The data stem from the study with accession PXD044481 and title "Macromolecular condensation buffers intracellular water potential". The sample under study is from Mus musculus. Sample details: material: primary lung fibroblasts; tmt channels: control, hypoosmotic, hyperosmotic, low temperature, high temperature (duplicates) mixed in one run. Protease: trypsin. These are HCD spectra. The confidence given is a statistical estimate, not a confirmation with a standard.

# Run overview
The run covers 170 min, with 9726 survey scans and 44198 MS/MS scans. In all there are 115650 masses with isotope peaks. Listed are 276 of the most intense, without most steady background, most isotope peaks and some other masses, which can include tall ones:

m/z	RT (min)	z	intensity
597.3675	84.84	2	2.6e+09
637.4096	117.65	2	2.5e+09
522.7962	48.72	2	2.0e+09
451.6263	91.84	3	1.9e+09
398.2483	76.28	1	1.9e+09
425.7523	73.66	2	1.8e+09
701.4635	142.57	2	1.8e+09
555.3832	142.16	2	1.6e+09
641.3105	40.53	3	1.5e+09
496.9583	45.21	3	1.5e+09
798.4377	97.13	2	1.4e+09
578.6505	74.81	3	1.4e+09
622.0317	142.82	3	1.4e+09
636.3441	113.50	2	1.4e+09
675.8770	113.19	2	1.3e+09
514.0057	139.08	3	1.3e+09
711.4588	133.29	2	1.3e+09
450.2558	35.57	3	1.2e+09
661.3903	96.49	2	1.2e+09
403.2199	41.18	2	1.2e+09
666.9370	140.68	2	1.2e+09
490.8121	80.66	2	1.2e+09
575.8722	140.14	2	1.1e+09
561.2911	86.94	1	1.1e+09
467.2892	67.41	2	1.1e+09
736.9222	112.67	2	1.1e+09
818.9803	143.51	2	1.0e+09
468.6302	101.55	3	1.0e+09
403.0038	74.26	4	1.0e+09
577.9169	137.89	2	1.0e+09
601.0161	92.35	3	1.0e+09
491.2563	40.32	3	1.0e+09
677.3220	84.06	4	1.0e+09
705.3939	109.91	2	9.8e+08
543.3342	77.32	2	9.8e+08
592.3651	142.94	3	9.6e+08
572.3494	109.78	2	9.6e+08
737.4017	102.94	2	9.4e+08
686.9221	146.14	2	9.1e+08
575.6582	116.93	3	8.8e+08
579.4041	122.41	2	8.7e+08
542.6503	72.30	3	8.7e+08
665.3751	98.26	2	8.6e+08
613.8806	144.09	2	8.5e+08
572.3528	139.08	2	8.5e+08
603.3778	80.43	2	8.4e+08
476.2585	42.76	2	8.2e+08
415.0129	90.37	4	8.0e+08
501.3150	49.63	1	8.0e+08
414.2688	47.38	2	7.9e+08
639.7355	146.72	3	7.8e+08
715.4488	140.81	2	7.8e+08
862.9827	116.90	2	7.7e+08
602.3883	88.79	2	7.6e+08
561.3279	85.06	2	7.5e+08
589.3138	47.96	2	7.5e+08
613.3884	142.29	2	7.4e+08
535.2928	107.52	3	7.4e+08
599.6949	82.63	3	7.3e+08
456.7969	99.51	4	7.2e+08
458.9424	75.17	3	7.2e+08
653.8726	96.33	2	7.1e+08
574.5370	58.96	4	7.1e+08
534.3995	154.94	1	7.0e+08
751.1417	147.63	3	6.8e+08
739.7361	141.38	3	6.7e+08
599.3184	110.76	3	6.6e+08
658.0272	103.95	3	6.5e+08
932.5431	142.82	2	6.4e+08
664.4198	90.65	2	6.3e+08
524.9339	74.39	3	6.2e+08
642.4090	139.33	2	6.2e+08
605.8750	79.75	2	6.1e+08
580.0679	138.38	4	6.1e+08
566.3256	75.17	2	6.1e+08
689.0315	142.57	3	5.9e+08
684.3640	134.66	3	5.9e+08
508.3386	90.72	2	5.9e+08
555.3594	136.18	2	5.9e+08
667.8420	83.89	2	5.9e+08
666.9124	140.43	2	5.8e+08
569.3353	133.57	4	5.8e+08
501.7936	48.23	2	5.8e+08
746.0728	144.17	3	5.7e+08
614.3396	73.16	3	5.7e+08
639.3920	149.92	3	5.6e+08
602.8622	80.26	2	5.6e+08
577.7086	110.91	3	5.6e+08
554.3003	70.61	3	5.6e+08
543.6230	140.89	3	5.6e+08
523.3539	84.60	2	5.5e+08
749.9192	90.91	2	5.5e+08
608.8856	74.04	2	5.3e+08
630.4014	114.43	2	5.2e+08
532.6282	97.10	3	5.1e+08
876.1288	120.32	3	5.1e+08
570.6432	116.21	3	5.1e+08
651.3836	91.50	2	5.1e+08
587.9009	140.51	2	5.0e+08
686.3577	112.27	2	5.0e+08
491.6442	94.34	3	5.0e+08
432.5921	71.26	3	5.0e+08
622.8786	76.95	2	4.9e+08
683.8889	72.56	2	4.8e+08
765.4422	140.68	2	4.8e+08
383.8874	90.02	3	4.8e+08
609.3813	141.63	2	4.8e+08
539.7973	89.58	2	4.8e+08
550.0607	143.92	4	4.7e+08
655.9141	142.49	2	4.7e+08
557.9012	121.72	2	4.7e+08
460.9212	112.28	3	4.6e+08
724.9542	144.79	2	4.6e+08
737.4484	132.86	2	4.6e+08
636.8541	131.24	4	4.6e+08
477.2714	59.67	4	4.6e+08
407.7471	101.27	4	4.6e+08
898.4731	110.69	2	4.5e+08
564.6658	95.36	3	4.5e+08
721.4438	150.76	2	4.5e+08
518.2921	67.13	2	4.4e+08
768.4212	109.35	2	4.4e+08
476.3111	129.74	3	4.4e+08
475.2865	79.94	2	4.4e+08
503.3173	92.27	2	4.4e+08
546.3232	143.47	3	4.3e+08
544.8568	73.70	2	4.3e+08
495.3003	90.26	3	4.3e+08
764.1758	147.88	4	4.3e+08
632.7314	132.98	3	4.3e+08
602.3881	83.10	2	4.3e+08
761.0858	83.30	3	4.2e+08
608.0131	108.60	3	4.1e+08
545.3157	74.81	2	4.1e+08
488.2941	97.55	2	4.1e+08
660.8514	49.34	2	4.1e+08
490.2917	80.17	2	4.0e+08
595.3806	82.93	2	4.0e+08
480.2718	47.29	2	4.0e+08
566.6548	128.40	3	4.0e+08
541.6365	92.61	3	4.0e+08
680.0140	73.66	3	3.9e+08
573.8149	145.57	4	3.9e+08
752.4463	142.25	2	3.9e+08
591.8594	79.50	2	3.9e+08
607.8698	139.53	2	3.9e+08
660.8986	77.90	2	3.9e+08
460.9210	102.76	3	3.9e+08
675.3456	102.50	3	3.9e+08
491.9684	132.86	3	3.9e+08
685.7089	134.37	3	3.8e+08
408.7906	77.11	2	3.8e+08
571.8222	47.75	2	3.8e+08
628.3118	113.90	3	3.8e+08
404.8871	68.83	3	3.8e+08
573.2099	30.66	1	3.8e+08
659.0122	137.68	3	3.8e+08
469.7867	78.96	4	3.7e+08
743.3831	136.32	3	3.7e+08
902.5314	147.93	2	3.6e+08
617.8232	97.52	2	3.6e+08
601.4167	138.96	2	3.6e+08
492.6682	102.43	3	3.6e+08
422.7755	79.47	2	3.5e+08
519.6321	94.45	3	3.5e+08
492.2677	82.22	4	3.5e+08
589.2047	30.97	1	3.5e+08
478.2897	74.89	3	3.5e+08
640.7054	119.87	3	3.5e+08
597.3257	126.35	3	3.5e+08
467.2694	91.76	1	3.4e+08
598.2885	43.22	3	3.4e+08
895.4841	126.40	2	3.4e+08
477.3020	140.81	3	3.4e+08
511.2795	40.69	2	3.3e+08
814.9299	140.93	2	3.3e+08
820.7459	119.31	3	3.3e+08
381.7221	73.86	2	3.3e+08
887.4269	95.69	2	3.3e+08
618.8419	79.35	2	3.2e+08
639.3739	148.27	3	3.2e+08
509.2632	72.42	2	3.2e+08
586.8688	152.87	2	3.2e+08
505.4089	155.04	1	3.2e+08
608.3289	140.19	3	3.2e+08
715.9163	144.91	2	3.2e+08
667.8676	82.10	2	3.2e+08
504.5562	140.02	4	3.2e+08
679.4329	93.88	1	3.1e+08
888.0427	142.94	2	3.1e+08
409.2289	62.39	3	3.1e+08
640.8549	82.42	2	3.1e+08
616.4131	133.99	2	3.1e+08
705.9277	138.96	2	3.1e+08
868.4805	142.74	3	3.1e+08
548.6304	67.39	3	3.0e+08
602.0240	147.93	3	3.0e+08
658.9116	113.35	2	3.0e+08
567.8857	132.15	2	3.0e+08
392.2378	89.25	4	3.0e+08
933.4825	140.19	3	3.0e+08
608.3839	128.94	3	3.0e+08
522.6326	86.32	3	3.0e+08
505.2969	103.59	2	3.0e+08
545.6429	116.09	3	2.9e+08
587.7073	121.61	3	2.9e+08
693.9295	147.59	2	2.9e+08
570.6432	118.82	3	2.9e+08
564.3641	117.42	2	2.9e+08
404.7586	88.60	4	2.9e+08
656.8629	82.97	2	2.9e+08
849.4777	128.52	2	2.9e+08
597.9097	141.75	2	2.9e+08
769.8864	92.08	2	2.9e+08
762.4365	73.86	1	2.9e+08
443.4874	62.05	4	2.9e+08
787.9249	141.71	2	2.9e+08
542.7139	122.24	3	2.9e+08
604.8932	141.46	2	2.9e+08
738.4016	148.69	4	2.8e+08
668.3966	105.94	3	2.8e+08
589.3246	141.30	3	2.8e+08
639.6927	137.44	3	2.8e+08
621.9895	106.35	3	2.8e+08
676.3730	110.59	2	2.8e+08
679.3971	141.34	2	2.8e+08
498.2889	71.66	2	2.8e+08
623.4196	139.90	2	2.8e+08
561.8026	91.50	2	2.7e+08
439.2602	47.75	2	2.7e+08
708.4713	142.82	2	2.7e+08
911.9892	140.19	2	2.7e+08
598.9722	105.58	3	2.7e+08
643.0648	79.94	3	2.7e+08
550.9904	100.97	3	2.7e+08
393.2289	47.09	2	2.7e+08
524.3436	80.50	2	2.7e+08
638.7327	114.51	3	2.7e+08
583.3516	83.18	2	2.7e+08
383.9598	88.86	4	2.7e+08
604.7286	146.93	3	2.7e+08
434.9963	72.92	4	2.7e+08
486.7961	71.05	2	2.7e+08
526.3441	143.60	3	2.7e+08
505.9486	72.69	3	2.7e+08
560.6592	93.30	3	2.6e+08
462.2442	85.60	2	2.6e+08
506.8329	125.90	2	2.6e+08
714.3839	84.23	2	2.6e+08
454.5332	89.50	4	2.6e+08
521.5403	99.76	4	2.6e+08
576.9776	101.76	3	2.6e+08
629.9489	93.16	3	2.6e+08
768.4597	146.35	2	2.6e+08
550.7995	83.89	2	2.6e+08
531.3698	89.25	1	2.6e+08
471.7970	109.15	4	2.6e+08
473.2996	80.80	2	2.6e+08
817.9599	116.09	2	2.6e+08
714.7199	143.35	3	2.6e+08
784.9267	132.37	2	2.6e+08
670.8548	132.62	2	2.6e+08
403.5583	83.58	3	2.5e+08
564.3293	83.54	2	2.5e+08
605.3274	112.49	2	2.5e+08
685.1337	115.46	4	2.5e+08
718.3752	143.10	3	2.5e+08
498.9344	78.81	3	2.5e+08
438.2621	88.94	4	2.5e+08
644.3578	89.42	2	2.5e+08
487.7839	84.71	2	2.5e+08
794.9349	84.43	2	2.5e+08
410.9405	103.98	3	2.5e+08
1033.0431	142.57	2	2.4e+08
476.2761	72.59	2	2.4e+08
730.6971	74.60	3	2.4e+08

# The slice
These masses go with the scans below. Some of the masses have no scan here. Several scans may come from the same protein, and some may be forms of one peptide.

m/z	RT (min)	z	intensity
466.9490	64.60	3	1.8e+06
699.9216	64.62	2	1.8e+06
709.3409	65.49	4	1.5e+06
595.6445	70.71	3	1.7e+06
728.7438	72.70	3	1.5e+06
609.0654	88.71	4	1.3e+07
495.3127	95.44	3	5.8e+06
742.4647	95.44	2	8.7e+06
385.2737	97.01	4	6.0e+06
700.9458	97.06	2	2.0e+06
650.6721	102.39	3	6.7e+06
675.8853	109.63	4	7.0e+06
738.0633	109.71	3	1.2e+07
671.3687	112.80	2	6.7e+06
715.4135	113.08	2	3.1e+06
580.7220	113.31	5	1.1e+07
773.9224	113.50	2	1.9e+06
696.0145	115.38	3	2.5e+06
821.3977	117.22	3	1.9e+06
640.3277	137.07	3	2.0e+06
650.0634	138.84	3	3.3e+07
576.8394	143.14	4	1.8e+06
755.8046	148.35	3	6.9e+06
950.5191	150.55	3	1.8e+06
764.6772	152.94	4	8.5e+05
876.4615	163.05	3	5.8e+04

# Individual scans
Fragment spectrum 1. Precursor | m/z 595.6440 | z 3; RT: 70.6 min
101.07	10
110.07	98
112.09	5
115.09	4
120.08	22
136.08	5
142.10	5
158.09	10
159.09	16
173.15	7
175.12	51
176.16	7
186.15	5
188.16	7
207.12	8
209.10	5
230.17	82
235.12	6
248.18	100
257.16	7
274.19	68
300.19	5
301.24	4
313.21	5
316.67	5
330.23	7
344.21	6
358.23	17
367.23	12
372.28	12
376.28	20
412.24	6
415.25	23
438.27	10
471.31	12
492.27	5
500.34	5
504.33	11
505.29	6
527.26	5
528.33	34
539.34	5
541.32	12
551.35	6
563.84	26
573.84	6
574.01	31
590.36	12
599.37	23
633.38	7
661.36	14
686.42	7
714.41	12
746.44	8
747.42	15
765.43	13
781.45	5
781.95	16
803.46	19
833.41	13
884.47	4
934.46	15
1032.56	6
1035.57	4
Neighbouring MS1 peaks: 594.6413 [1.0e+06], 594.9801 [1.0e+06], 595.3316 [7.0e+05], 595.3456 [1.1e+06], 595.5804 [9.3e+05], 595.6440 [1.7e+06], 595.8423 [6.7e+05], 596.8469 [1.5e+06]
Peak assignments: 175.12 (y1); 274.19 (y2); 661.36 (y6); 833.41 (y8); 934.46 (y9); 344.21 (b1); 415.25 (b2); 528.33 (b3); 714.41 (b4); 158.09 (y1-NH3); 257.16 (y2-NH3); 527.26 (y10-H2O++); 500.34 (a3); 686.42 (a4); 101.07 (Imm-Q); 110.07 (Imm-H); 112.09 (Imm-R-NH3); 159.09 (Imm-W); 230.17 (cleaved tag)
Assignment: [TMT6plex]-NALWHTGDTASQVR
ID confidence: 99%

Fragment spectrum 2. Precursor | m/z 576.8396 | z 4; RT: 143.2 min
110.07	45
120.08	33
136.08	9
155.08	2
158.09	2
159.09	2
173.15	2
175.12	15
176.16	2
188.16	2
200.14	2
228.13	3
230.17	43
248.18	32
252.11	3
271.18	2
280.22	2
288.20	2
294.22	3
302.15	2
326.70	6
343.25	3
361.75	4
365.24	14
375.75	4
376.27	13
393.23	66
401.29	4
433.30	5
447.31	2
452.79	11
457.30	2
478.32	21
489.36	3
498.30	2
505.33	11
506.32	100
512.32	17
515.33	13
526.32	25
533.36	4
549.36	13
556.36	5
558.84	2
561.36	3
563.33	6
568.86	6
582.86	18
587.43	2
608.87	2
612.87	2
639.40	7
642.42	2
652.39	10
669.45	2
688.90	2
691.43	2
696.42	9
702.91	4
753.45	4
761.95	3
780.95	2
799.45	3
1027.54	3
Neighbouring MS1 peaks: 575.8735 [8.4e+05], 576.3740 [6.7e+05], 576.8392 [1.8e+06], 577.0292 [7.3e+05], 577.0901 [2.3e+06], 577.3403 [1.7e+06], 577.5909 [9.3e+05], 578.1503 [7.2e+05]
Peak assignments: 175.12 (y1); 288.20 (y2); 401.29 (y3); 515.33 (y4); 652.39 (y5); 326.70 (y5++); 799.45 (y6); 1027.54 (y8); 587.43 (b1); 294.22 (b1++); 375.75 (b2++); 452.79 (b4++); 526.32 (b5++); 582.86 (b6++); 639.40 (b7++); 696.42 (b8++); 753.45 (b9++); 158.09 (y1-NH3); 271.18 (y2-NH3); 498.30 (y4-NH3); 302.15 (internal PGF); 110.07 (Imm-H); 120.08 (Imm-F); 136.08 (Imm-Y); 230.17 (cleaved tag)
Assignment: [TMT6plex]-K[TMT6plex]YPGFLLNNFHNLLR
ID confidence: 99%

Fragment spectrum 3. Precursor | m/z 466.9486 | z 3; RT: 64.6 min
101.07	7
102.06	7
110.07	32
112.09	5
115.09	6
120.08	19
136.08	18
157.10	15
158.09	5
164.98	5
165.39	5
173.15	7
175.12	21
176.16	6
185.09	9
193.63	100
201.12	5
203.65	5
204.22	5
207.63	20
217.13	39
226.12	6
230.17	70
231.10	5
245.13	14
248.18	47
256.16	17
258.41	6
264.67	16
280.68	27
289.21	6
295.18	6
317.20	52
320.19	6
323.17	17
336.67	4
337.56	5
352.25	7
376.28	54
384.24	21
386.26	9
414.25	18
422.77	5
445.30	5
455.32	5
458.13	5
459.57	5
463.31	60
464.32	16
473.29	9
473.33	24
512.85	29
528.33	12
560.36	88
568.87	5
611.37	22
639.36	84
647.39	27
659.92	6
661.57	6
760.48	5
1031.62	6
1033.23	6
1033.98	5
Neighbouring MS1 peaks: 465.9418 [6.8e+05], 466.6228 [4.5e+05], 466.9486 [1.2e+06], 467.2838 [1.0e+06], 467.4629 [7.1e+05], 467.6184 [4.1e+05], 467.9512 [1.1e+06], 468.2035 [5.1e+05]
Peak assignments: 376.28 (y1); 463.31 (y2); 560.36 (y3); 280.68 (y3++); 647.39 (y4); 760.48 (y5); 317.20 (b1); 414.25 (b2); 639.36 (b4); 445.30 (y2-H2O); 289.21 (a1); 386.26 (a2); 611.37 (a4); 323.17 (internal PPQ); 101.07 (Imm-Q); 230.17 (cleaved tag)
Assignment: [TMT6plex]-SPPQISPSK[TMT6plex]
ID confidence: 99%

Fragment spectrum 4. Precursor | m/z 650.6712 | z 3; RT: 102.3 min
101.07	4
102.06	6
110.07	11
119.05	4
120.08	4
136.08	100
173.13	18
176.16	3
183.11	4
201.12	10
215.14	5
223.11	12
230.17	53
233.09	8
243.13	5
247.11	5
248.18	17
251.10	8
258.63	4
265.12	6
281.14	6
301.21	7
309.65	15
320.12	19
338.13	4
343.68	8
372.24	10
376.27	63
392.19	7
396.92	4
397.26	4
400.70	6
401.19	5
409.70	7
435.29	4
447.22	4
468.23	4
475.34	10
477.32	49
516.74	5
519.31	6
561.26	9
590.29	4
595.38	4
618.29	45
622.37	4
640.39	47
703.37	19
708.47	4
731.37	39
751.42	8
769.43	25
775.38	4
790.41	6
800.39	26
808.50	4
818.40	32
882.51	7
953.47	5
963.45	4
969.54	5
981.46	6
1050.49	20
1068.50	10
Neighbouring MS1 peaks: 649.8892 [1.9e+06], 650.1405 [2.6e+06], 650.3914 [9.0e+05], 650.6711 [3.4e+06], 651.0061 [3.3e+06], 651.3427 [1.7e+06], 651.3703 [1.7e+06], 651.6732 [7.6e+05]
Peak assignments: 376.27 (y1); 477.32 (y2); 640.39 (y3); 769.43 (y4); 882.51 (y5); 969.54 (y6); 447.22 (b2); 561.26 (b3); 618.29 (b4); 731.37 (b5); 818.40 (b6); 981.46 (b7); 1068.50 (b8); 622.37 (y3-H2O); 751.42 (y4-H2O); 800.39 (b6-H2O); 963.45 (b7-H2O); 1050.49 (b8-H2O); 590.29 (a4); 703.37 (a5); 790.41 (a6); 953.47 (a7); 173.13 (internal LS-CO); 183.11 (internal LS-H2O); 201.12 (internal LS); 215.14 (internal LE-CO); 223.11 (internal SY-CO); 233.09 (internal SY-H2O); 243.13 (internal LE); 247.11 (internal YT-H2O); 251.10 (internal SY); 265.12 (internal YT); 320.12 (internal SYS-H2O); 338.13 (internal SYS); 102.06 (Imm-E); 136.08 (Imm-Y); 230.17 (cleaved tag)
Assignment: [TMT6plex]-GC[Carbamidomethyl]NGLSYSLEYTK[TMT6plex]
ID confidence: 99%

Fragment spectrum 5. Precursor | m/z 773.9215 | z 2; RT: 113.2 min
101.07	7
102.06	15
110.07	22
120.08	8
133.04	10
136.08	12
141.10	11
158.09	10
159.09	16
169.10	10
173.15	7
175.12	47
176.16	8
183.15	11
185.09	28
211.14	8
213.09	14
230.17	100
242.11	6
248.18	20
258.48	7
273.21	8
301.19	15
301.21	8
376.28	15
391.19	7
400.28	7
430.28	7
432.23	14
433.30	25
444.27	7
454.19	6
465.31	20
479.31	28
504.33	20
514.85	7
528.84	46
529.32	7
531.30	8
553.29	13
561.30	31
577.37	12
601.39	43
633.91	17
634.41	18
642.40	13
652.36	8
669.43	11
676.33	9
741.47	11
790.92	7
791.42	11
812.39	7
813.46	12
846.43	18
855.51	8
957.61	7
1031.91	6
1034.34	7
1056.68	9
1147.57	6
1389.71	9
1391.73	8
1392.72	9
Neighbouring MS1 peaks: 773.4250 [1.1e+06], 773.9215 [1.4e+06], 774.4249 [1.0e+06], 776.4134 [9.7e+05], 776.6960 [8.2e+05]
Peak assignments: 175.12 (y1); 1147.57 (y9); 301.21 (b1); 400.28 (b2); 529.32 (b3); 642.40 (b4); 741.47 (b5); 855.51 (b6); 158.09 (y1-NH3); 273.21 (a1); 102.06 (Imm-E); 159.09 (Imm-W); 230.17 (cleaved tag)
Assignment: [TMT6plex]-AVELVNTWTER
ID confidence: 90%

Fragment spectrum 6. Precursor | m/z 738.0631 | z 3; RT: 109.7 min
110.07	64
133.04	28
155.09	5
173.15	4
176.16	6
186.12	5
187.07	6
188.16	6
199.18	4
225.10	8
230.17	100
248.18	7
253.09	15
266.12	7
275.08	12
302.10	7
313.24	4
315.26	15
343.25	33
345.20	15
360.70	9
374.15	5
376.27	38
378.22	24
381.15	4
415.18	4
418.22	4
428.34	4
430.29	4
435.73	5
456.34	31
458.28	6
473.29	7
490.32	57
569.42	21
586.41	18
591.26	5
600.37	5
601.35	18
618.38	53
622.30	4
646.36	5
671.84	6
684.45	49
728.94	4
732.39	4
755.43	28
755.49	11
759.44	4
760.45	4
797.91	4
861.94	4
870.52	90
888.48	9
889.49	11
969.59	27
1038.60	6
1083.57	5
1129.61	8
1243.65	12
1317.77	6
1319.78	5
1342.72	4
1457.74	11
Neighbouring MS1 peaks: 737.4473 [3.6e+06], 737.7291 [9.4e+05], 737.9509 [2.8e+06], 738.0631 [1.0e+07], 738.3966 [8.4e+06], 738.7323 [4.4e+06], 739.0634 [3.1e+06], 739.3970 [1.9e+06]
Peak assignments: 376.27 (y1); 490.32 (y2); 618.38 (y3); 755.43 (y4); 378.22 (y4++); 435.73 (y5++); 1083.57 (y7); 622.30 (y8++); 671.84 (y9++); 343.25 (b1); 456.34 (b2); 569.42 (b3); 684.45 (b4); 755.49 (b5); 870.52 (b6); 969.59 (b7); 1129.61 (b8); 1243.65 (b9); 1342.72 (b10); 1457.74 (b11); 797.91 (b12++); 861.94 (b13++); 473.29 (y2-NH3); 600.37 (y3-H2O); 601.35 (y3-NH3); 315.26 (a1); 428.34 (a2); 732.39 (p-NH3+++); 187.07 (internal DA); 225.10 (internal DH-CO); 253.09 (internal DH); 266.12 (internal HQ); 275.08 (internal C[Carbamidomethyl]N); 302.10 (internal DAD); 374.15 (internal VC[Carbamidomethyl]N); 381.15 (internal DHQ); 415.18 (internal LDAD); 110.07 (Imm-H); 133.04 (Imm-C(cam)); 230.17 (cleaved tag)
Assignment: [TMT6plex]-LLLDADVC[Carbamidomethyl]NVDHQNK[TMT6plex]
ID confidence: 99%
Probable co-eluting peptide: [TMT6plex]-DLSTIEPLK[TMT6plex]/2 at m/z 737.45, with 458.28 (b2); 586.41 (y3); 646.36 (b4); 759.44 (b5); 888.48 (b6)

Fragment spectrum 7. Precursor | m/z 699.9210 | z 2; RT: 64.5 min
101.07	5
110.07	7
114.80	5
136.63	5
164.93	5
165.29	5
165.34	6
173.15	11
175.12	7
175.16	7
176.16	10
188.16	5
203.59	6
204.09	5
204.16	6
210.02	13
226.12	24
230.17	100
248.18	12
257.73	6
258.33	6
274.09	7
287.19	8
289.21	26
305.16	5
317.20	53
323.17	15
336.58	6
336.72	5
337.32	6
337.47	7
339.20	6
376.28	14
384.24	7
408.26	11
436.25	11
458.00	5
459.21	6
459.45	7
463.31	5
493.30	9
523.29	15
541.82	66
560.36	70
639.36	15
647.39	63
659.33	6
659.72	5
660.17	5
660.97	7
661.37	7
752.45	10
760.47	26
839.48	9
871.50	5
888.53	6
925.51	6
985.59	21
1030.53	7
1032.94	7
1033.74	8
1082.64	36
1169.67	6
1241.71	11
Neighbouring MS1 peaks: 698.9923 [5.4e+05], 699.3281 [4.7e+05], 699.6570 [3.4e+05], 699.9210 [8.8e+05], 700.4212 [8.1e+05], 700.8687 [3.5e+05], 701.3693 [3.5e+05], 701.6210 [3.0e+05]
The same neutral mass as scan 3, in a different charge state and at about the same time. Shared peaks include that scan's b1, b4, y1, y2, y3, y4 and y5.
Peak assignments: 376.28 (y1); 463.31 (y2); 560.36 (y3); 647.39 (y4); 760.47 (y5); 888.53 (y6); 985.59 (y7); 493.30 (y7++); 1082.64 (y8); 541.82 (y8++); 317.20 (b1); 639.36 (b4); 752.45 (b5); 839.48 (b6); 871.50 (y6-NH3); 436.25 (y6-NH3++); 289.21 (a1); 226.12 (internal PQ); 323.17 (internal PPQ); 339.20 (internal PQI); 523.29 (internal PPQIS); 101.07 (Imm-Q); 230.17 (cleaved tag)
Assignment: [TMT6plex]-SPPQISPSK[TMT6plex]
ID confidence: 99%

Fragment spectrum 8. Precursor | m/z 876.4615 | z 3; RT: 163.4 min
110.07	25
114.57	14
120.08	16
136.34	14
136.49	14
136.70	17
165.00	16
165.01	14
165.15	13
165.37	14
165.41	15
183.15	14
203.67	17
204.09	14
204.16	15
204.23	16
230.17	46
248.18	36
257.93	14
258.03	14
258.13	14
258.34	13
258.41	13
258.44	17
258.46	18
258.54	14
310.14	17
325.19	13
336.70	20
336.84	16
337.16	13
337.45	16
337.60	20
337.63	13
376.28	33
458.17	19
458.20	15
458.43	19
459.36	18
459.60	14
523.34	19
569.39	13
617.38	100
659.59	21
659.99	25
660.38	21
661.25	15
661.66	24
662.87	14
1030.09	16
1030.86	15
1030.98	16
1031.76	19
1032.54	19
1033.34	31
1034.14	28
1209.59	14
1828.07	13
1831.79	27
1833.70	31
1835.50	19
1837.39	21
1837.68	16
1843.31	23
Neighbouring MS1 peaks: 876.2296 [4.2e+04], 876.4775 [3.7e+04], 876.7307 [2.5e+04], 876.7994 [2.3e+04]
Peak assignments: -
Assignment: no peptide assigned

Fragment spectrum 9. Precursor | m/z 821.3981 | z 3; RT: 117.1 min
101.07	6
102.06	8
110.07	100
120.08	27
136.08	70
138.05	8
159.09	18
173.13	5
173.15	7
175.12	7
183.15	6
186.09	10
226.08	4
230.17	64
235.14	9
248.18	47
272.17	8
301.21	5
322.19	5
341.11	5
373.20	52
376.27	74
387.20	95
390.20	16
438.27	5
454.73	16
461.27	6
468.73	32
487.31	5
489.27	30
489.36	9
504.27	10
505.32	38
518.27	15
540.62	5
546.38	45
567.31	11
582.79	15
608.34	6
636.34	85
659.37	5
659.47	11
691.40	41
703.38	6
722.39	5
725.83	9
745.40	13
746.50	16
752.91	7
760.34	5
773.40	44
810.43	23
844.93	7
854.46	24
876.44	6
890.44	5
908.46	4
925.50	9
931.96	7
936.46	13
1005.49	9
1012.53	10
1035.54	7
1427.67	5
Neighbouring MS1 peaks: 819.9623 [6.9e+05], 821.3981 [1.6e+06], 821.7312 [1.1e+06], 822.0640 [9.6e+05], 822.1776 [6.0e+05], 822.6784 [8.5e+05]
Peak assignments: 376.27 (y1); 505.32 (y2); 691.40 (y3); 854.46 (y4); 925.50 (y5); 1012.53 (y6); 1427.67 (y10); 390.20 (b1); 489.27 (b2); 636.34 (b3); 773.40 (b4); 387.20 (b4++); 936.46 (b5); 468.73 (b5++); 1035.54 (b6); 518.27 (b6++); 582.79 (b7++); 725.83 (b10++); 487.31 (y2-H2O); 908.46 (y5-NH3); 454.73 (y5-NH3++); 760.34 (b11-H2O++); 461.27 (a2); 608.34 (a3); 745.40 (a4); 102.06 (Imm-E); 110.07 (Imm-H); 120.08 (Imm-F); 136.08 (Imm-Y); 159.09 (Imm-W); 230.17 (cleaved tag)
Assignment: [TMT6plex]-C[Carbamidomethyl]VFHYVENGDSAYWEK[TMT6plex]
ID confidence: 99%

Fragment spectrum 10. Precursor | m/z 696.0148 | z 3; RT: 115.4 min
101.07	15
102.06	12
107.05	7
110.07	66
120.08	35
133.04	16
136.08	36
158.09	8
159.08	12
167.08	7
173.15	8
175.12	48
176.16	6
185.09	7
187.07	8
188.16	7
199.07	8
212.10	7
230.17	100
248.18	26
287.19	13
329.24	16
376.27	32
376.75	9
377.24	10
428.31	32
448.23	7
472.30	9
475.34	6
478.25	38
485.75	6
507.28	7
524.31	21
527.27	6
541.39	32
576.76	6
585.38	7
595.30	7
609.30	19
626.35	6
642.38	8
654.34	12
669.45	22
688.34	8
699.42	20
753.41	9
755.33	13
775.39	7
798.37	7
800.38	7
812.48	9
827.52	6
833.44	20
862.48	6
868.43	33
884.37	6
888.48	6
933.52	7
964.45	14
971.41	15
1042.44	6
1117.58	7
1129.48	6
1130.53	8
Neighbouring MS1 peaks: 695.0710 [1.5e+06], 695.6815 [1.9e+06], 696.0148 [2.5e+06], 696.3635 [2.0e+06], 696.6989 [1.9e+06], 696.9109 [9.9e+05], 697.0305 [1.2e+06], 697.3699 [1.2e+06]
Peak assignments: 175.12 (y1); 448.23 (y3); 595.30 (y4); 755.33 (y5); 884.37 (y6); 971.41 (y7); 1042.44 (y8); 1129.48 (y9); 329.24 (b1); 428.31 (b2); 541.39 (b3); 669.45 (b4); 827.52 (b6); 158.09 (y1-NH3); 101.07 (Imm-Q); 102.06 (Imm-E); 120.08 (Imm-F); 133.04 (Imm-C(cam)); 230.17 (cleaved tag)
Assignment: [TMT6plex]-VVLQTGESASEC[Carbamidomethyl]FC[Carbamidomethyl]LR isolated at M+1
ID confidence: 99%

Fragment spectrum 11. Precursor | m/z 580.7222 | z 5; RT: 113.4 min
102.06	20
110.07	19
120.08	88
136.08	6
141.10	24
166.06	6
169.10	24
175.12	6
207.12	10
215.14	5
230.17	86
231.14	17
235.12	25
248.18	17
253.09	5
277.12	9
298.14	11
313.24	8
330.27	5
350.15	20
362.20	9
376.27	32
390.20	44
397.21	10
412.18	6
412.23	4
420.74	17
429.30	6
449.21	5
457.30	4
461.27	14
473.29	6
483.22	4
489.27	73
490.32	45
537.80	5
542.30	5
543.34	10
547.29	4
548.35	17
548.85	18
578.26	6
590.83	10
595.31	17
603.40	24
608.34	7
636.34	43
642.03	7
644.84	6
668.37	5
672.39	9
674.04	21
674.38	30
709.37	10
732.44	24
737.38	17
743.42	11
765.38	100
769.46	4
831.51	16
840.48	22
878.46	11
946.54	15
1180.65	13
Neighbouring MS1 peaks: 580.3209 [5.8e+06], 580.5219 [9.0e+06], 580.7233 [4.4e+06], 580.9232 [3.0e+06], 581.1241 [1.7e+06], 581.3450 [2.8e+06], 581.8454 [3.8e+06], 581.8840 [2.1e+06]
Peak assignments: 376.27 (y1); 490.32 (y2); 603.40 (y3); 732.44 (y4); 831.51 (y5); 946.54 (y6); 542.30 (y7++); 1180.65 (y8); 590.83 (y8++); 769.46 (y9++); 674.04 (y14+++); 390.20 (b1); 489.27 (b2); 636.34 (b3); 765.38 (b4); 878.46 (b5); 473.29 (y2-NH3); 362.20 (a1); 461.27 (a2); 608.34 (a3); 737.38 (a4); 141.10 (internal PA-CO); 169.10 (internal PA); 207.12 (internal PH-CO); 235.12 (internal PH); 253.09 (internal HD); 277.12 (internal FE); 298.14 (internal PAE); 350.15 (internal PHD); 412.18 (internal PAEN); 429.30 (internal AK[TMT6plex]); 449.21 (internal PHDV); 483.22 (internal PAENA); 543.34 (internal NAK[TMT6plex]); 578.26 (internal PHDVE); 672.39 (internal ENAK[TMT6plex]); 840.48 (internal PAENAK[TMT6plex]); 102.06 (Imm-E); 110.07 (Imm-H); 120.08 (Imm-F); 230.17 (cleaved tag); 674.38 (y14+++ iso1)
Assignment: [TMT6plex]-C[Carbamidomethyl]VFELPAENAK[TMT6plex]PHDVEINK[TMT6plex] isolated at M+2
ID confidence: 98%

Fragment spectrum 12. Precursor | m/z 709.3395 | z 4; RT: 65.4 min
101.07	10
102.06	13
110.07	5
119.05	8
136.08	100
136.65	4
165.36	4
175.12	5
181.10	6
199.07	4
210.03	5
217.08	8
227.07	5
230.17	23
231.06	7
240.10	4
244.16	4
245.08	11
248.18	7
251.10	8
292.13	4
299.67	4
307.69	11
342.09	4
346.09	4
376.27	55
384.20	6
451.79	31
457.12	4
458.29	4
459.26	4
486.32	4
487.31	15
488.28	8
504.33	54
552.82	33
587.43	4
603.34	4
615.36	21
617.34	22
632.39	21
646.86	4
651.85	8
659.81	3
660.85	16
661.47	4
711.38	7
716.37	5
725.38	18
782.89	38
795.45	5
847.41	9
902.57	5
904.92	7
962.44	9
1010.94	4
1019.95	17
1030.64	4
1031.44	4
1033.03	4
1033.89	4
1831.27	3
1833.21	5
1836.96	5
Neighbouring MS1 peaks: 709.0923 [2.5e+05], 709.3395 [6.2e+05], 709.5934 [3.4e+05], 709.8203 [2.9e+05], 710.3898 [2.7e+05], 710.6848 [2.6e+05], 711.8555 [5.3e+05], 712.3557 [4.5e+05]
Peak assignments: 376.27 (y1); 504.33 (y2); 632.39 (y3); 795.45 (y4); 587.43 (b1); 902.57 (b4); 451.79 (b4++); 552.82 (b6++); 617.34 (b7++); 660.85 (b8++); 725.38 (b9++); 782.89 (b10++); 847.41 (b11++); 904.92 (b12++); 962.44 (b13++); 1019.95 (b14++); 486.32 (y2-H2O); 487.31 (y2-NH3); 244.16 (y2-NH3++); 615.36 (y3-NH3); 651.85 (b8-H2O++); 716.37 (b9-H2O++); 1010.94 (b14-H2O++); 199.07 (internal ES-H2O); 217.08 (internal ES); 227.07 (internal DE-H2O); 231.06 (internal DD); 245.08 (internal DE); 292.13 (internal YQ); 346.09 (internal DDD); 101.07 (Imm-Q); 102.06 (Imm-E); 136.08 (Imm-Y); 230.17 (cleaved tag)
Assignment: [TMT6plex]-K[TMT6plex]SLDSDESEDEDDDYQQK[TMT6plex] isolated at M+1
ID confidence: 99%

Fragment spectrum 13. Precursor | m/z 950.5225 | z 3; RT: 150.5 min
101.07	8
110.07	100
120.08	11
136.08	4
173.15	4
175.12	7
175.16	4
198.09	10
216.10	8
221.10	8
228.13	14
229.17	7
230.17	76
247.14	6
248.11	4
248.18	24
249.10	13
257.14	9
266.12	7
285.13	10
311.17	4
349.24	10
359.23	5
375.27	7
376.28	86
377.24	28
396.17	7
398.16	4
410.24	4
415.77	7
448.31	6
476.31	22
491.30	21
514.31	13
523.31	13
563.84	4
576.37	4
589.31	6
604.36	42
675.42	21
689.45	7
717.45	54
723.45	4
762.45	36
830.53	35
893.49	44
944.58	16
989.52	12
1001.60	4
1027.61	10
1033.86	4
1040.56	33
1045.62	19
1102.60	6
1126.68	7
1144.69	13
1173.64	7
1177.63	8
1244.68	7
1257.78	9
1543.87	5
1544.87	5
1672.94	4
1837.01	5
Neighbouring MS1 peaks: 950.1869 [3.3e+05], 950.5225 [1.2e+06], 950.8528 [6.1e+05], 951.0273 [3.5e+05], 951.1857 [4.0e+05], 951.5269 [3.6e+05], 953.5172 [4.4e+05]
Peak assignments: -
Assignment: unknown

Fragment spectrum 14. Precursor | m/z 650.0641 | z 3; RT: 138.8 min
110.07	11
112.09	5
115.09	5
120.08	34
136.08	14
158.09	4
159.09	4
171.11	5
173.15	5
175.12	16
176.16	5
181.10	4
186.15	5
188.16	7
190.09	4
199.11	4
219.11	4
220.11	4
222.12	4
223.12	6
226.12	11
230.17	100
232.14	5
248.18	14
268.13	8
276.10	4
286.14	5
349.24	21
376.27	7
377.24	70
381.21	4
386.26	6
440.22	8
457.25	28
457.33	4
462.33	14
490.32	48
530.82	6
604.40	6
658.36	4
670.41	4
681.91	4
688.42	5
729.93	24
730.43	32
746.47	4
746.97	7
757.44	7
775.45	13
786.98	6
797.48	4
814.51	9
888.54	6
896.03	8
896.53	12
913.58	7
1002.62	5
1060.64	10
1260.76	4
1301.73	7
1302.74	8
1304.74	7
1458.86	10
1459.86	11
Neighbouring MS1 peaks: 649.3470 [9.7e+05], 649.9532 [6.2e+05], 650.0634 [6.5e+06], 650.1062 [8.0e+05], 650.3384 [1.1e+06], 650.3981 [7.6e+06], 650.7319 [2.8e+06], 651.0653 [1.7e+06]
Peak assignments: 175.12 (y1); 232.14 (y2); 457.25 (y4); 814.51 (y5); 913.58 (y6); 1060.64 (y7); 530.82 (y7++); 1260.76 (y9); 1458.86 (y11); 729.93 (y11++); 377.24 (b1); 490.32 (b2); 688.42 (b4); 775.45 (b5); 888.54 (b6); 746.47 (b9++); 158.09 (y1-NH3); 440.22 (y4-NH3); 797.48 (y5-NH3); 670.41 (b4-H2O); 757.44 (b5-H2O); 349.24 (a1); 462.33 (a2); 171.11 (internal PT-CO); 181.10 (internal PT-H2O); 199.11 (internal PT); 226.12 (internal PQ); 268.13 (internal PTS-H2O); 286.14 (internal PTS); 457.33 (internal VK[TMT6plex]); 604.40 (internal FVK[TMT6plex]); 112.09 (Imm-R-NH3); 120.08 (Imm-F); 230.17 (cleaved tag); 730.43 (y11++ iso1); 1459.86 (y11 iso1)
Assignment: [TMT6plex]-FIPTSIFVK[TMT6plex]PQGR
ID confidence: 99%

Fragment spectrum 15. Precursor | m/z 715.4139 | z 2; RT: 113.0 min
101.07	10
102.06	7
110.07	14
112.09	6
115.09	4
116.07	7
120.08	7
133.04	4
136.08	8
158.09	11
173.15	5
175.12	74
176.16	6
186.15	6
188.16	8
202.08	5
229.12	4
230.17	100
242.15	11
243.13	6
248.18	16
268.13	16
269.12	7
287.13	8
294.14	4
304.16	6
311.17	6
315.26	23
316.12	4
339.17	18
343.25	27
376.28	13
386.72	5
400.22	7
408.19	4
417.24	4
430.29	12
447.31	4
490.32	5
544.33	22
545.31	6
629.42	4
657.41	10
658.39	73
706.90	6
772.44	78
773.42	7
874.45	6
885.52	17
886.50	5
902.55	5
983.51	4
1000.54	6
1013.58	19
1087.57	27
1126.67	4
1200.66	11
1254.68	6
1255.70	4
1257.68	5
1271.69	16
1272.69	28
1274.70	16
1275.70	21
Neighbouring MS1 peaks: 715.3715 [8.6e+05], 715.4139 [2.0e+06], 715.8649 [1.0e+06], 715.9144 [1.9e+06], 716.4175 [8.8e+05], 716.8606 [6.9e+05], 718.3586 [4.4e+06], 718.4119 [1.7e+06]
Peak assignments: 175.12 (y1); 304.16 (y2); 417.24 (y3); 545.31 (y4); 658.39 (y5); 773.42 (y6); 886.50 (y7); 1000.54 (y8); 1087.57 (y9); 343.25 (b1); 430.29 (b2); 544.33 (b3); 657.41 (b4); 772.44 (b5); 885.52 (b6); 1013.58 (b7); 1126.67 (b8); 1255.70 (b9); 158.09 (y1-NH3); 287.13 (y2-NH3); 400.22 (y3-NH3); 983.51 (y8-NH3); 315.26 (a1); 629.42 (a4); 706.90 (p-NH3++); 202.08 (internal SN); 229.12 (internal LD); 242.15 (internal LQ); 243.13 (internal LE); 101.07 (Imm-Q); 102.06 (Imm-E); 112.09 (Imm-R-NH3); 230.17 (cleaved tag)
Assignment: [TMT6plex]-LSNLDLQLER
ID confidence: 99%

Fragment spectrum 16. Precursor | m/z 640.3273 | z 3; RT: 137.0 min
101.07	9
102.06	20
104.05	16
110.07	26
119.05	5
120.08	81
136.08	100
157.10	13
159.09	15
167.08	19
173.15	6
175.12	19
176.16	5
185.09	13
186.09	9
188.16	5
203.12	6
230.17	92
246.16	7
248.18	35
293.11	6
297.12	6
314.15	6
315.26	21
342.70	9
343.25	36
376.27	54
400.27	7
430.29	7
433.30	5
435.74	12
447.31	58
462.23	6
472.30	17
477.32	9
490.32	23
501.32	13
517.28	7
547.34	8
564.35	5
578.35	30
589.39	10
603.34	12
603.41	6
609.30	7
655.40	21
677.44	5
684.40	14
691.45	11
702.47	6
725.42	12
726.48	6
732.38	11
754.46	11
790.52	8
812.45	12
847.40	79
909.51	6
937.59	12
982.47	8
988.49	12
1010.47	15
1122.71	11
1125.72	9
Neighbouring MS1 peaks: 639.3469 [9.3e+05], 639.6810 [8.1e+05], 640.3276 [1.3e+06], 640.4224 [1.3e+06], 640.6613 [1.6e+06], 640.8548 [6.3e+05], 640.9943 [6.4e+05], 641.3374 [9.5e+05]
Peak assignments: 376.27 (y1); 447.31 (y2); 578.35 (y3); 725.42 (y4); 812.45 (y5); 909.51 (y6); 343.25 (b1); 472.30 (b2); 603.34 (b3); 732.38 (b4); 847.40 (b5); 1010.47 (b6); 430.29 (y2-NH3); 315.26 (a1); 982.47 (a6); 157.10 (internal PS-CO); 167.08 (internal PS-H2O); 185.09 (internal PS); 102.06 (Imm-E); 104.05 (Imm-M); 120.08 (Imm-F); 136.08 (Imm-Y); 230.17 (cleaved tag)
Assignment: [TMT6plex]-LEMEDYPSFMAK[TMT6plex]
ID confidence: 99%

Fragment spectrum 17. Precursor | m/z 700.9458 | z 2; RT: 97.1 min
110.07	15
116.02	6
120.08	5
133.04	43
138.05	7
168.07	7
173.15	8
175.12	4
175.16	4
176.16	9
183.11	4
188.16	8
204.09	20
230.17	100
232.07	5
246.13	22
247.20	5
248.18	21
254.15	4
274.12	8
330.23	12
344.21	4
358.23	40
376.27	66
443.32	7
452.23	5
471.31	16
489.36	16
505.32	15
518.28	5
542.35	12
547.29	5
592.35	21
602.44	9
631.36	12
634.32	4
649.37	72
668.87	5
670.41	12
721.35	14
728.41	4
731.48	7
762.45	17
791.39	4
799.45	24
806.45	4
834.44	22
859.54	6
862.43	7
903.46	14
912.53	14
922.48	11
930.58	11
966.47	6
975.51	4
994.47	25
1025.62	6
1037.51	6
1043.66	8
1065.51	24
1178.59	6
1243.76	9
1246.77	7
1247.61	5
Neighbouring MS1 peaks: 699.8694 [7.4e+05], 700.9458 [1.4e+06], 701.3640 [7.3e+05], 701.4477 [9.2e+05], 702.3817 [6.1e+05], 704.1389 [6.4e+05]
Peak assignments: 376.27 (y1); 489.36 (y2); 602.44 (y3); 731.48 (y4); 859.54 (y5); 930.58 (y6); 1043.66 (y7); 358.23 (b1); 471.31 (b2); 542.35 (b3); 670.41 (b4); 799.45 (b5); 912.53 (b6); 1025.62 (b7); 330.23 (a1); 443.32 (a2); 230.17 (cleaved tag)
Assignment: [TMT6plex]-QIAQEIIK[TMT6plex]
ID confidence: 99%

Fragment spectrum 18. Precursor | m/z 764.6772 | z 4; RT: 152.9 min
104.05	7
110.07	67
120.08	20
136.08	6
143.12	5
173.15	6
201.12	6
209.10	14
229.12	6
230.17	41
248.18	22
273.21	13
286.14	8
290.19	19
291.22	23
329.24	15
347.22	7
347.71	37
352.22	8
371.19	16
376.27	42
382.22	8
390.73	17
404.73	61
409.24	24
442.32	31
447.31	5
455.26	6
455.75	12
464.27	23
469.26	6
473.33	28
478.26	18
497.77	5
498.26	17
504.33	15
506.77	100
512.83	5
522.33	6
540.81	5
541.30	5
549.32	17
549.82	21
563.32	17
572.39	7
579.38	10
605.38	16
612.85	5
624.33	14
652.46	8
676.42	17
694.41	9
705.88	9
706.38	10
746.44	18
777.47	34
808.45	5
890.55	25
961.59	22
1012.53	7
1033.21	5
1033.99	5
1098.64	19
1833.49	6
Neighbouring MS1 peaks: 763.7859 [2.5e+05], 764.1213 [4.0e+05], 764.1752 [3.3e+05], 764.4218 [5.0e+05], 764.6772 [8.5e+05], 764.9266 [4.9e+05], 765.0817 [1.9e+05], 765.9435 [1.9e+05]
Peak assignments: -
Assignment: no peptide assigned

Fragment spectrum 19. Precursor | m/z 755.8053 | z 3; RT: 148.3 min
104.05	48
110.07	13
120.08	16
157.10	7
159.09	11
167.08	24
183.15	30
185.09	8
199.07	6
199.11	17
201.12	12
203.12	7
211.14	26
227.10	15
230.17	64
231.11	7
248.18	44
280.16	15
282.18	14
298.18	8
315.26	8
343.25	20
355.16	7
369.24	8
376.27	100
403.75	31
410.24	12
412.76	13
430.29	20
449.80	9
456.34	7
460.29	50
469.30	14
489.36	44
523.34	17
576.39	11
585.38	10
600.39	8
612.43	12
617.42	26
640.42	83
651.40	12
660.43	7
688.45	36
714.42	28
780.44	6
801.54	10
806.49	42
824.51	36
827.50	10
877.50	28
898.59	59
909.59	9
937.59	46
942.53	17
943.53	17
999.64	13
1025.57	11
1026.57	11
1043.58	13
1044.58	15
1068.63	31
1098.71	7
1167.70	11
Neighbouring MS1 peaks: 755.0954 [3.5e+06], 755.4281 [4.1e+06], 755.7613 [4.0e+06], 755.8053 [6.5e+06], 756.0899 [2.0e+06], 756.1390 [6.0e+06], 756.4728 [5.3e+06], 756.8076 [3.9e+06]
Peak assignments: 376.27 (y1); 489.36 (y2); 617.42 (y3); 688.45 (y4); 801.54 (y5); 898.59 (y6); 449.80 (y6++); 999.64 (y7); 1098.71 (y8); 343.25 (b1); 430.29 (b2); 640.42 (b4); 824.51 (b6); 937.59 (b7); 1068.63 (b8); 1167.70 (b9); 600.39 (y3-NH3); 806.49 (b6-H2O); 315.26 (a1); 612.43 (a4); 909.59 (a7); 157.10 (internal SP-CO); 167.08 (internal SP-H2O); 183.15 (internal PL-CO); 185.09 (internal SP); 199.11 (internal TP); 201.12 (internal SL); 203.12 (internal MV-CO); 211.14 (internal PL); 231.11 (internal MV); 280.16 (internal SPL-H2O); 282.18 (internal PLA); 298.18 (internal SPL); 410.24 (internal PLAQ); 104.05 (Imm-M); 230.17 (cleaved tag)
Assignment: [TMT6plex]-LSPLPSLMVVTPLAQIK[TMT6plex]
ID confidence: 99%

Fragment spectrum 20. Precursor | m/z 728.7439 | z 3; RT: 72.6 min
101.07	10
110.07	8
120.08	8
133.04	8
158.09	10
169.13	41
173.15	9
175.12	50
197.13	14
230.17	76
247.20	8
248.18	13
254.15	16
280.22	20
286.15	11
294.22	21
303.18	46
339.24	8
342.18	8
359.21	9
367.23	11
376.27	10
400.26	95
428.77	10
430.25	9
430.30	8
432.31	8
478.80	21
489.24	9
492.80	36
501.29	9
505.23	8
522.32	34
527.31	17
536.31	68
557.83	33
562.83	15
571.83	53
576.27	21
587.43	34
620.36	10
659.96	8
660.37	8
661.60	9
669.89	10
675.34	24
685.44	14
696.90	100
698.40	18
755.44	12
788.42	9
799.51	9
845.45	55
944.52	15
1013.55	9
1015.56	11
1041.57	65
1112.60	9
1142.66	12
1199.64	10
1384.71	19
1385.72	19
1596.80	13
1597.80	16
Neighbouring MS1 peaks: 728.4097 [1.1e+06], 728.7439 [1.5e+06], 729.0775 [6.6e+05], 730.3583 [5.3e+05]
Peak assignments: 175.12 (y1); 303.18 (y2); 489.24 (y4); 576.27 (y5); 675.34 (y6); 788.42 (y7); 845.45 (y8); 944.52 (y9); 1041.57 (y10); 1112.60 (y11); 1199.64 (y12); 1384.71 (y14); 1596.80 (y16); 587.43 (b1); 294.22 (b1++); 799.51 (b3); 400.26 (b3++); 428.77 (b4++); 492.80 (b5++); 536.31 (b6++); 1142.66 (b7); 571.83 (b7++); 620.36 (b8++); 669.89 (b9++); 698.40 (b10++); 158.09 (y1-NH3); 286.15 (y2-NH3); 527.31 (b6-H2O++); 562.83 (b7-H2O++); 169.13 (internal PV-CO); 197.13 (internal PV); 254.15 (internal PVG); 367.23 (internal PVGL); 101.07 (Imm-Q); 230.17 (cleaved tag); 1385.72 (y14 iso1); 1597.80 (y16 iso1)
Assignment: [TMT6plex]-K[TMT6plex]PDGQSAPVGLVSGEQR isolated at M+1
ID confidence: 99%

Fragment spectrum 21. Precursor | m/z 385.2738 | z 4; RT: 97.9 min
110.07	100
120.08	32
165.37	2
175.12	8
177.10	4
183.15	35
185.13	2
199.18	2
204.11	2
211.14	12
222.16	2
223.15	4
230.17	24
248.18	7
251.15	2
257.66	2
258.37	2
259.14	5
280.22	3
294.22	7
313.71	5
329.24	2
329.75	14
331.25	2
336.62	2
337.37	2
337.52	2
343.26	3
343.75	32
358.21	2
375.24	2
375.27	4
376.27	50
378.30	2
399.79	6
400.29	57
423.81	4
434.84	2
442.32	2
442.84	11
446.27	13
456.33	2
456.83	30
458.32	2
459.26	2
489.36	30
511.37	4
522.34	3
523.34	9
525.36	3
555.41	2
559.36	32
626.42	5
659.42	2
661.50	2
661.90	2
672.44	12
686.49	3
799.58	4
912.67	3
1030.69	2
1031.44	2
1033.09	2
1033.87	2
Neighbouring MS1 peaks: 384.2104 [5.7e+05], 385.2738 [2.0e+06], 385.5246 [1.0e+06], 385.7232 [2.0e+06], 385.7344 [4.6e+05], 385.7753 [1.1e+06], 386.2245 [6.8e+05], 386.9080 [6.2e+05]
Peak assignments: 376.27 (y1); 489.36 (y2); 626.42 (y3); 313.71 (y3++); 343.26 (b1); 442.32 (b2); 799.58 (b3); 400.29 (b3++); 912.67 (b4); 456.83 (b4++); 525.36 (b5++); 223.15 (internal LH-CO); 251.15 (internal LH); 110.07 (Imm-H); 230.17 (cleaved tag)
Assignment: [TMT6plex]-LVK[TMT6plex]LHIK[TMT6plex]
ID confidence: 99%

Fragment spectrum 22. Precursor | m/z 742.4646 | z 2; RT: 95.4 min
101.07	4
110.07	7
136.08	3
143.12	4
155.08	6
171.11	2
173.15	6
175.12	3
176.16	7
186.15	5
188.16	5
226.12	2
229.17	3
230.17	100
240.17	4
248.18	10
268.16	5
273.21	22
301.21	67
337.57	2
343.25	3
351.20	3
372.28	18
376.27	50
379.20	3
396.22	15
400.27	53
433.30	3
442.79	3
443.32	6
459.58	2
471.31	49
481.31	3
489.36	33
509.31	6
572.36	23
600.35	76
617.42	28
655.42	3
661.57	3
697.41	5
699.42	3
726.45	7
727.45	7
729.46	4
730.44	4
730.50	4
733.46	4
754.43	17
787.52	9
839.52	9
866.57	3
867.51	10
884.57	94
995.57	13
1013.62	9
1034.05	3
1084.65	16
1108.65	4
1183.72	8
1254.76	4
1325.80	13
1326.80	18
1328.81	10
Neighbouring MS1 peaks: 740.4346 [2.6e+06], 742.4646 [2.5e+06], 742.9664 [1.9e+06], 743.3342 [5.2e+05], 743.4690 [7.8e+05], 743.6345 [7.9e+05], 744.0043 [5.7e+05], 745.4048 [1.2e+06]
Peak assignments: 376.27 (y1); 489.36 (y2); 617.42 (y3); 730.50 (y4); 787.52 (y5); 884.57 (y6); 442.79 (y6++); 1013.62 (y7); 1084.65 (y8); 1183.72 (y9); 301.21 (b1); 400.27 (b2); 471.31 (b3); 600.35 (b4); 697.41 (b5); 754.43 (b6); 867.51 (b7); 995.57 (b8); 1108.65 (b9); 273.21 (a1); 372.28 (a2); 443.32 (a3); 572.36 (a4); 839.52 (a7); 733.46 (p-H2O++); 143.12 (internal VA-CO); 155.08 (internal PG); 171.11 (internal VA); 268.16 (internal PGI); 396.22 (internal PGIQ); 509.31 (internal PGIQL); 101.07 (Imm-Q); 230.17 (cleaved tag)
Assignment: [TMT6plex]-AVAEPGIQLK[TMT6plex]
ID confidence: 99%

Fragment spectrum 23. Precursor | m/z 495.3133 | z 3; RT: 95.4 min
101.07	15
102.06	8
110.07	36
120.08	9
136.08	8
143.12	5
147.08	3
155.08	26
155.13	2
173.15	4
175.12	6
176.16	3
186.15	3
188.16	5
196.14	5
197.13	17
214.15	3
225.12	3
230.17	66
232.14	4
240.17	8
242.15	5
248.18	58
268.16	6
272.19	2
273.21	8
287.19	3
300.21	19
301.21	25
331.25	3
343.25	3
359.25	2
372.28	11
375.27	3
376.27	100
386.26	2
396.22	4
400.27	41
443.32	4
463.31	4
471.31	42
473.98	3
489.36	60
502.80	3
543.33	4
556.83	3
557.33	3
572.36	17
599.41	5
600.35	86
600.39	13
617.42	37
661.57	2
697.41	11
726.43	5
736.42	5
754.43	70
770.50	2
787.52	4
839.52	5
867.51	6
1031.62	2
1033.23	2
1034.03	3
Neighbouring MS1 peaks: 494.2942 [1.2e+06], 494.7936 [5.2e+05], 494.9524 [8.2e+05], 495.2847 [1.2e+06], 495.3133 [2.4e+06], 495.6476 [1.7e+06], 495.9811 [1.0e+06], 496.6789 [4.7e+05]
The same neutral mass as scan 22, at another charge and at about the same time. Shared peaks include that scan's b4, b5, b6, b7, y1, y2, y3 and y5.
Peak assignments: 376.27 (y1); 489.36 (y2); 617.42 (y3); 787.52 (y5); 301.21 (b1); 400.27 (b2); 471.31 (b3); 600.35 (b4); 697.41 (b5); 754.43 (b6); 867.51 (b7); 359.25 (y1-NH3); 599.41 (y3-H2O); 600.39 (y3-NH3); 770.50 (y5-NH3); 736.42 (b6-H2O); 273.21 (a1); 372.28 (a2); 443.32 (a3); 572.36 (a4); 726.43 (a6); 839.52 (a7); 155.08 (internal PG); 214.15 (internal IQ-CO); 242.15 (internal IQ); 268.16 (internal PGI); 396.22 (internal PGIQ); 101.07 (Imm-Q); 102.06 (Imm-E); 230.17 (cleaved tag)
Assignment: [TMT6plex]-AVAEPGIQLK[TMT6plex]
ID confidence: 99%

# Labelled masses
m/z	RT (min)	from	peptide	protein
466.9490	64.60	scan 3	[TMT6plex]-SPPQISPSK[TMT6plex]	Bcas3
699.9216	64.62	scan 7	[TMT6plex]-SPPQISPSK[TMT6plex]	Bcas3
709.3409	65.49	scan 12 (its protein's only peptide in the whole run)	[TMT6plex]-K[TMT6plex]SLDSDESEDEDDDYQQK[TMT6plex] isolated at M+1	Pdap1 (rests on one peptide)
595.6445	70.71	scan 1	[TMT6plex]-NALWHTGDTASQVR	Comp
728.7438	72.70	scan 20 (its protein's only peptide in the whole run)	[TMT6plex]-K[TMT6plex]PDGQSAPVGLVSGEQR isolated at M+1	Polr3e (rests on one peptide)
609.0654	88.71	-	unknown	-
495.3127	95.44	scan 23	[TMT6plex]-AVAEPGIQLK[TMT6plex]	Comp (or a close relative)
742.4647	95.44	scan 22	[TMT6plex]-AVAEPGIQLK[TMT6plex]	Comp (or a close relative)
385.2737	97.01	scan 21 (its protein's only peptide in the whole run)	[TMT6plex]-LVK[TMT6plex]LHIK[TMT6plex]	Galnt3 (rests on one peptide)
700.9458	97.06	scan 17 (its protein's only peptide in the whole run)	[TMT6plex]-QIAQEIIK[TMT6plex]	Ksr1 (rests on one peptide)
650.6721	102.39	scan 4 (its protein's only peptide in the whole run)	[TMT6plex]-GC[Carbamidomethyl]NGLSYSLEYTK[TMT6plex]	Isca1 (rests on one peptide)
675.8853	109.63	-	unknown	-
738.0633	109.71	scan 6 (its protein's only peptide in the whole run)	[TMT6plex]-LLLDADVC[Carbamidomethyl]NVDHQNK[TMT6plex]	Kank1 (rests on one peptide)
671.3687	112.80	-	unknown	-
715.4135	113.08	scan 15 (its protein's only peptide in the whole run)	[TMT6plex]-LSNLDLQLER	Gnptab (rests on one peptide)
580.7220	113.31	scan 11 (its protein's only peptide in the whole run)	[TMT6plex]-C[Carbamidomethyl]VFELPAENAK[TMT6plex]PHDVEINK[TMT6plex] isolated at M+2	Vapb (rests on one peptide)
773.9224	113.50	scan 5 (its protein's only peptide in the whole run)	[TMT6plex]-AVELVNTWTER	Fgd1 (rests on one peptide)
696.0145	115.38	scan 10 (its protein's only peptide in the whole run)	[TMT6plex]-VVLQTGESASEC[Carbamidomethyl]FC[Carbamidomethyl]LR isolated at M+1	Trappc11 (rests on one peptide)
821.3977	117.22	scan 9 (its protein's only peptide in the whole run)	[TMT6plex]-C[Carbamidomethyl]VFHYVENGDSAYWEK[TMT6plex]	Cfh (rests on one peptide)
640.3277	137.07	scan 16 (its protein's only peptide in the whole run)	[TMT6plex]-LEMEDYPSFMAK[TMT6plex]	Aatf (rests on one peptide)
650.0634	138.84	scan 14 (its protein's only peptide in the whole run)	[TMT6plex]-FIPTSIFVK[TMT6plex]PQGR	Trappc11 (rests on one peptide)
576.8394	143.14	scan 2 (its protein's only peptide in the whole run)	[TMT6plex]-K[TMT6plex]YPGFLLNNFHNLLR	Trpc4ap (rests on one peptide)
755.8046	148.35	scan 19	[TMT6plex]-LSPLPSLMVVTPLAQIK[TMT6plex]	Bcas3
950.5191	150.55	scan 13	unknown	-
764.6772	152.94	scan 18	unknown	-
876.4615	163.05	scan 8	unknown	-

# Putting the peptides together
- Scans 1, 22 and 23: 2 peptides of Cartilage oligomeric matrix protein (Comp, Q9R0G6). These scans cover residues 627-636 and 650-663 of its 755 residues. 1 of the peptides could also come from a close relative.
- Scans 3, 7 and 19: 2 peptides of BCAS3 microtubule associated cell migration factor (Bcas3, Q8CCN5). These scans cover residues 517-533 and 565-573 of its 928 residues.
- Scans 10 and 14: 2 peptides of Trafficking protein particle complex subunit 11 (Trappc11, B2RXC1). These scans cover residues 951-966 and 1111-1123 of its 1133 residues.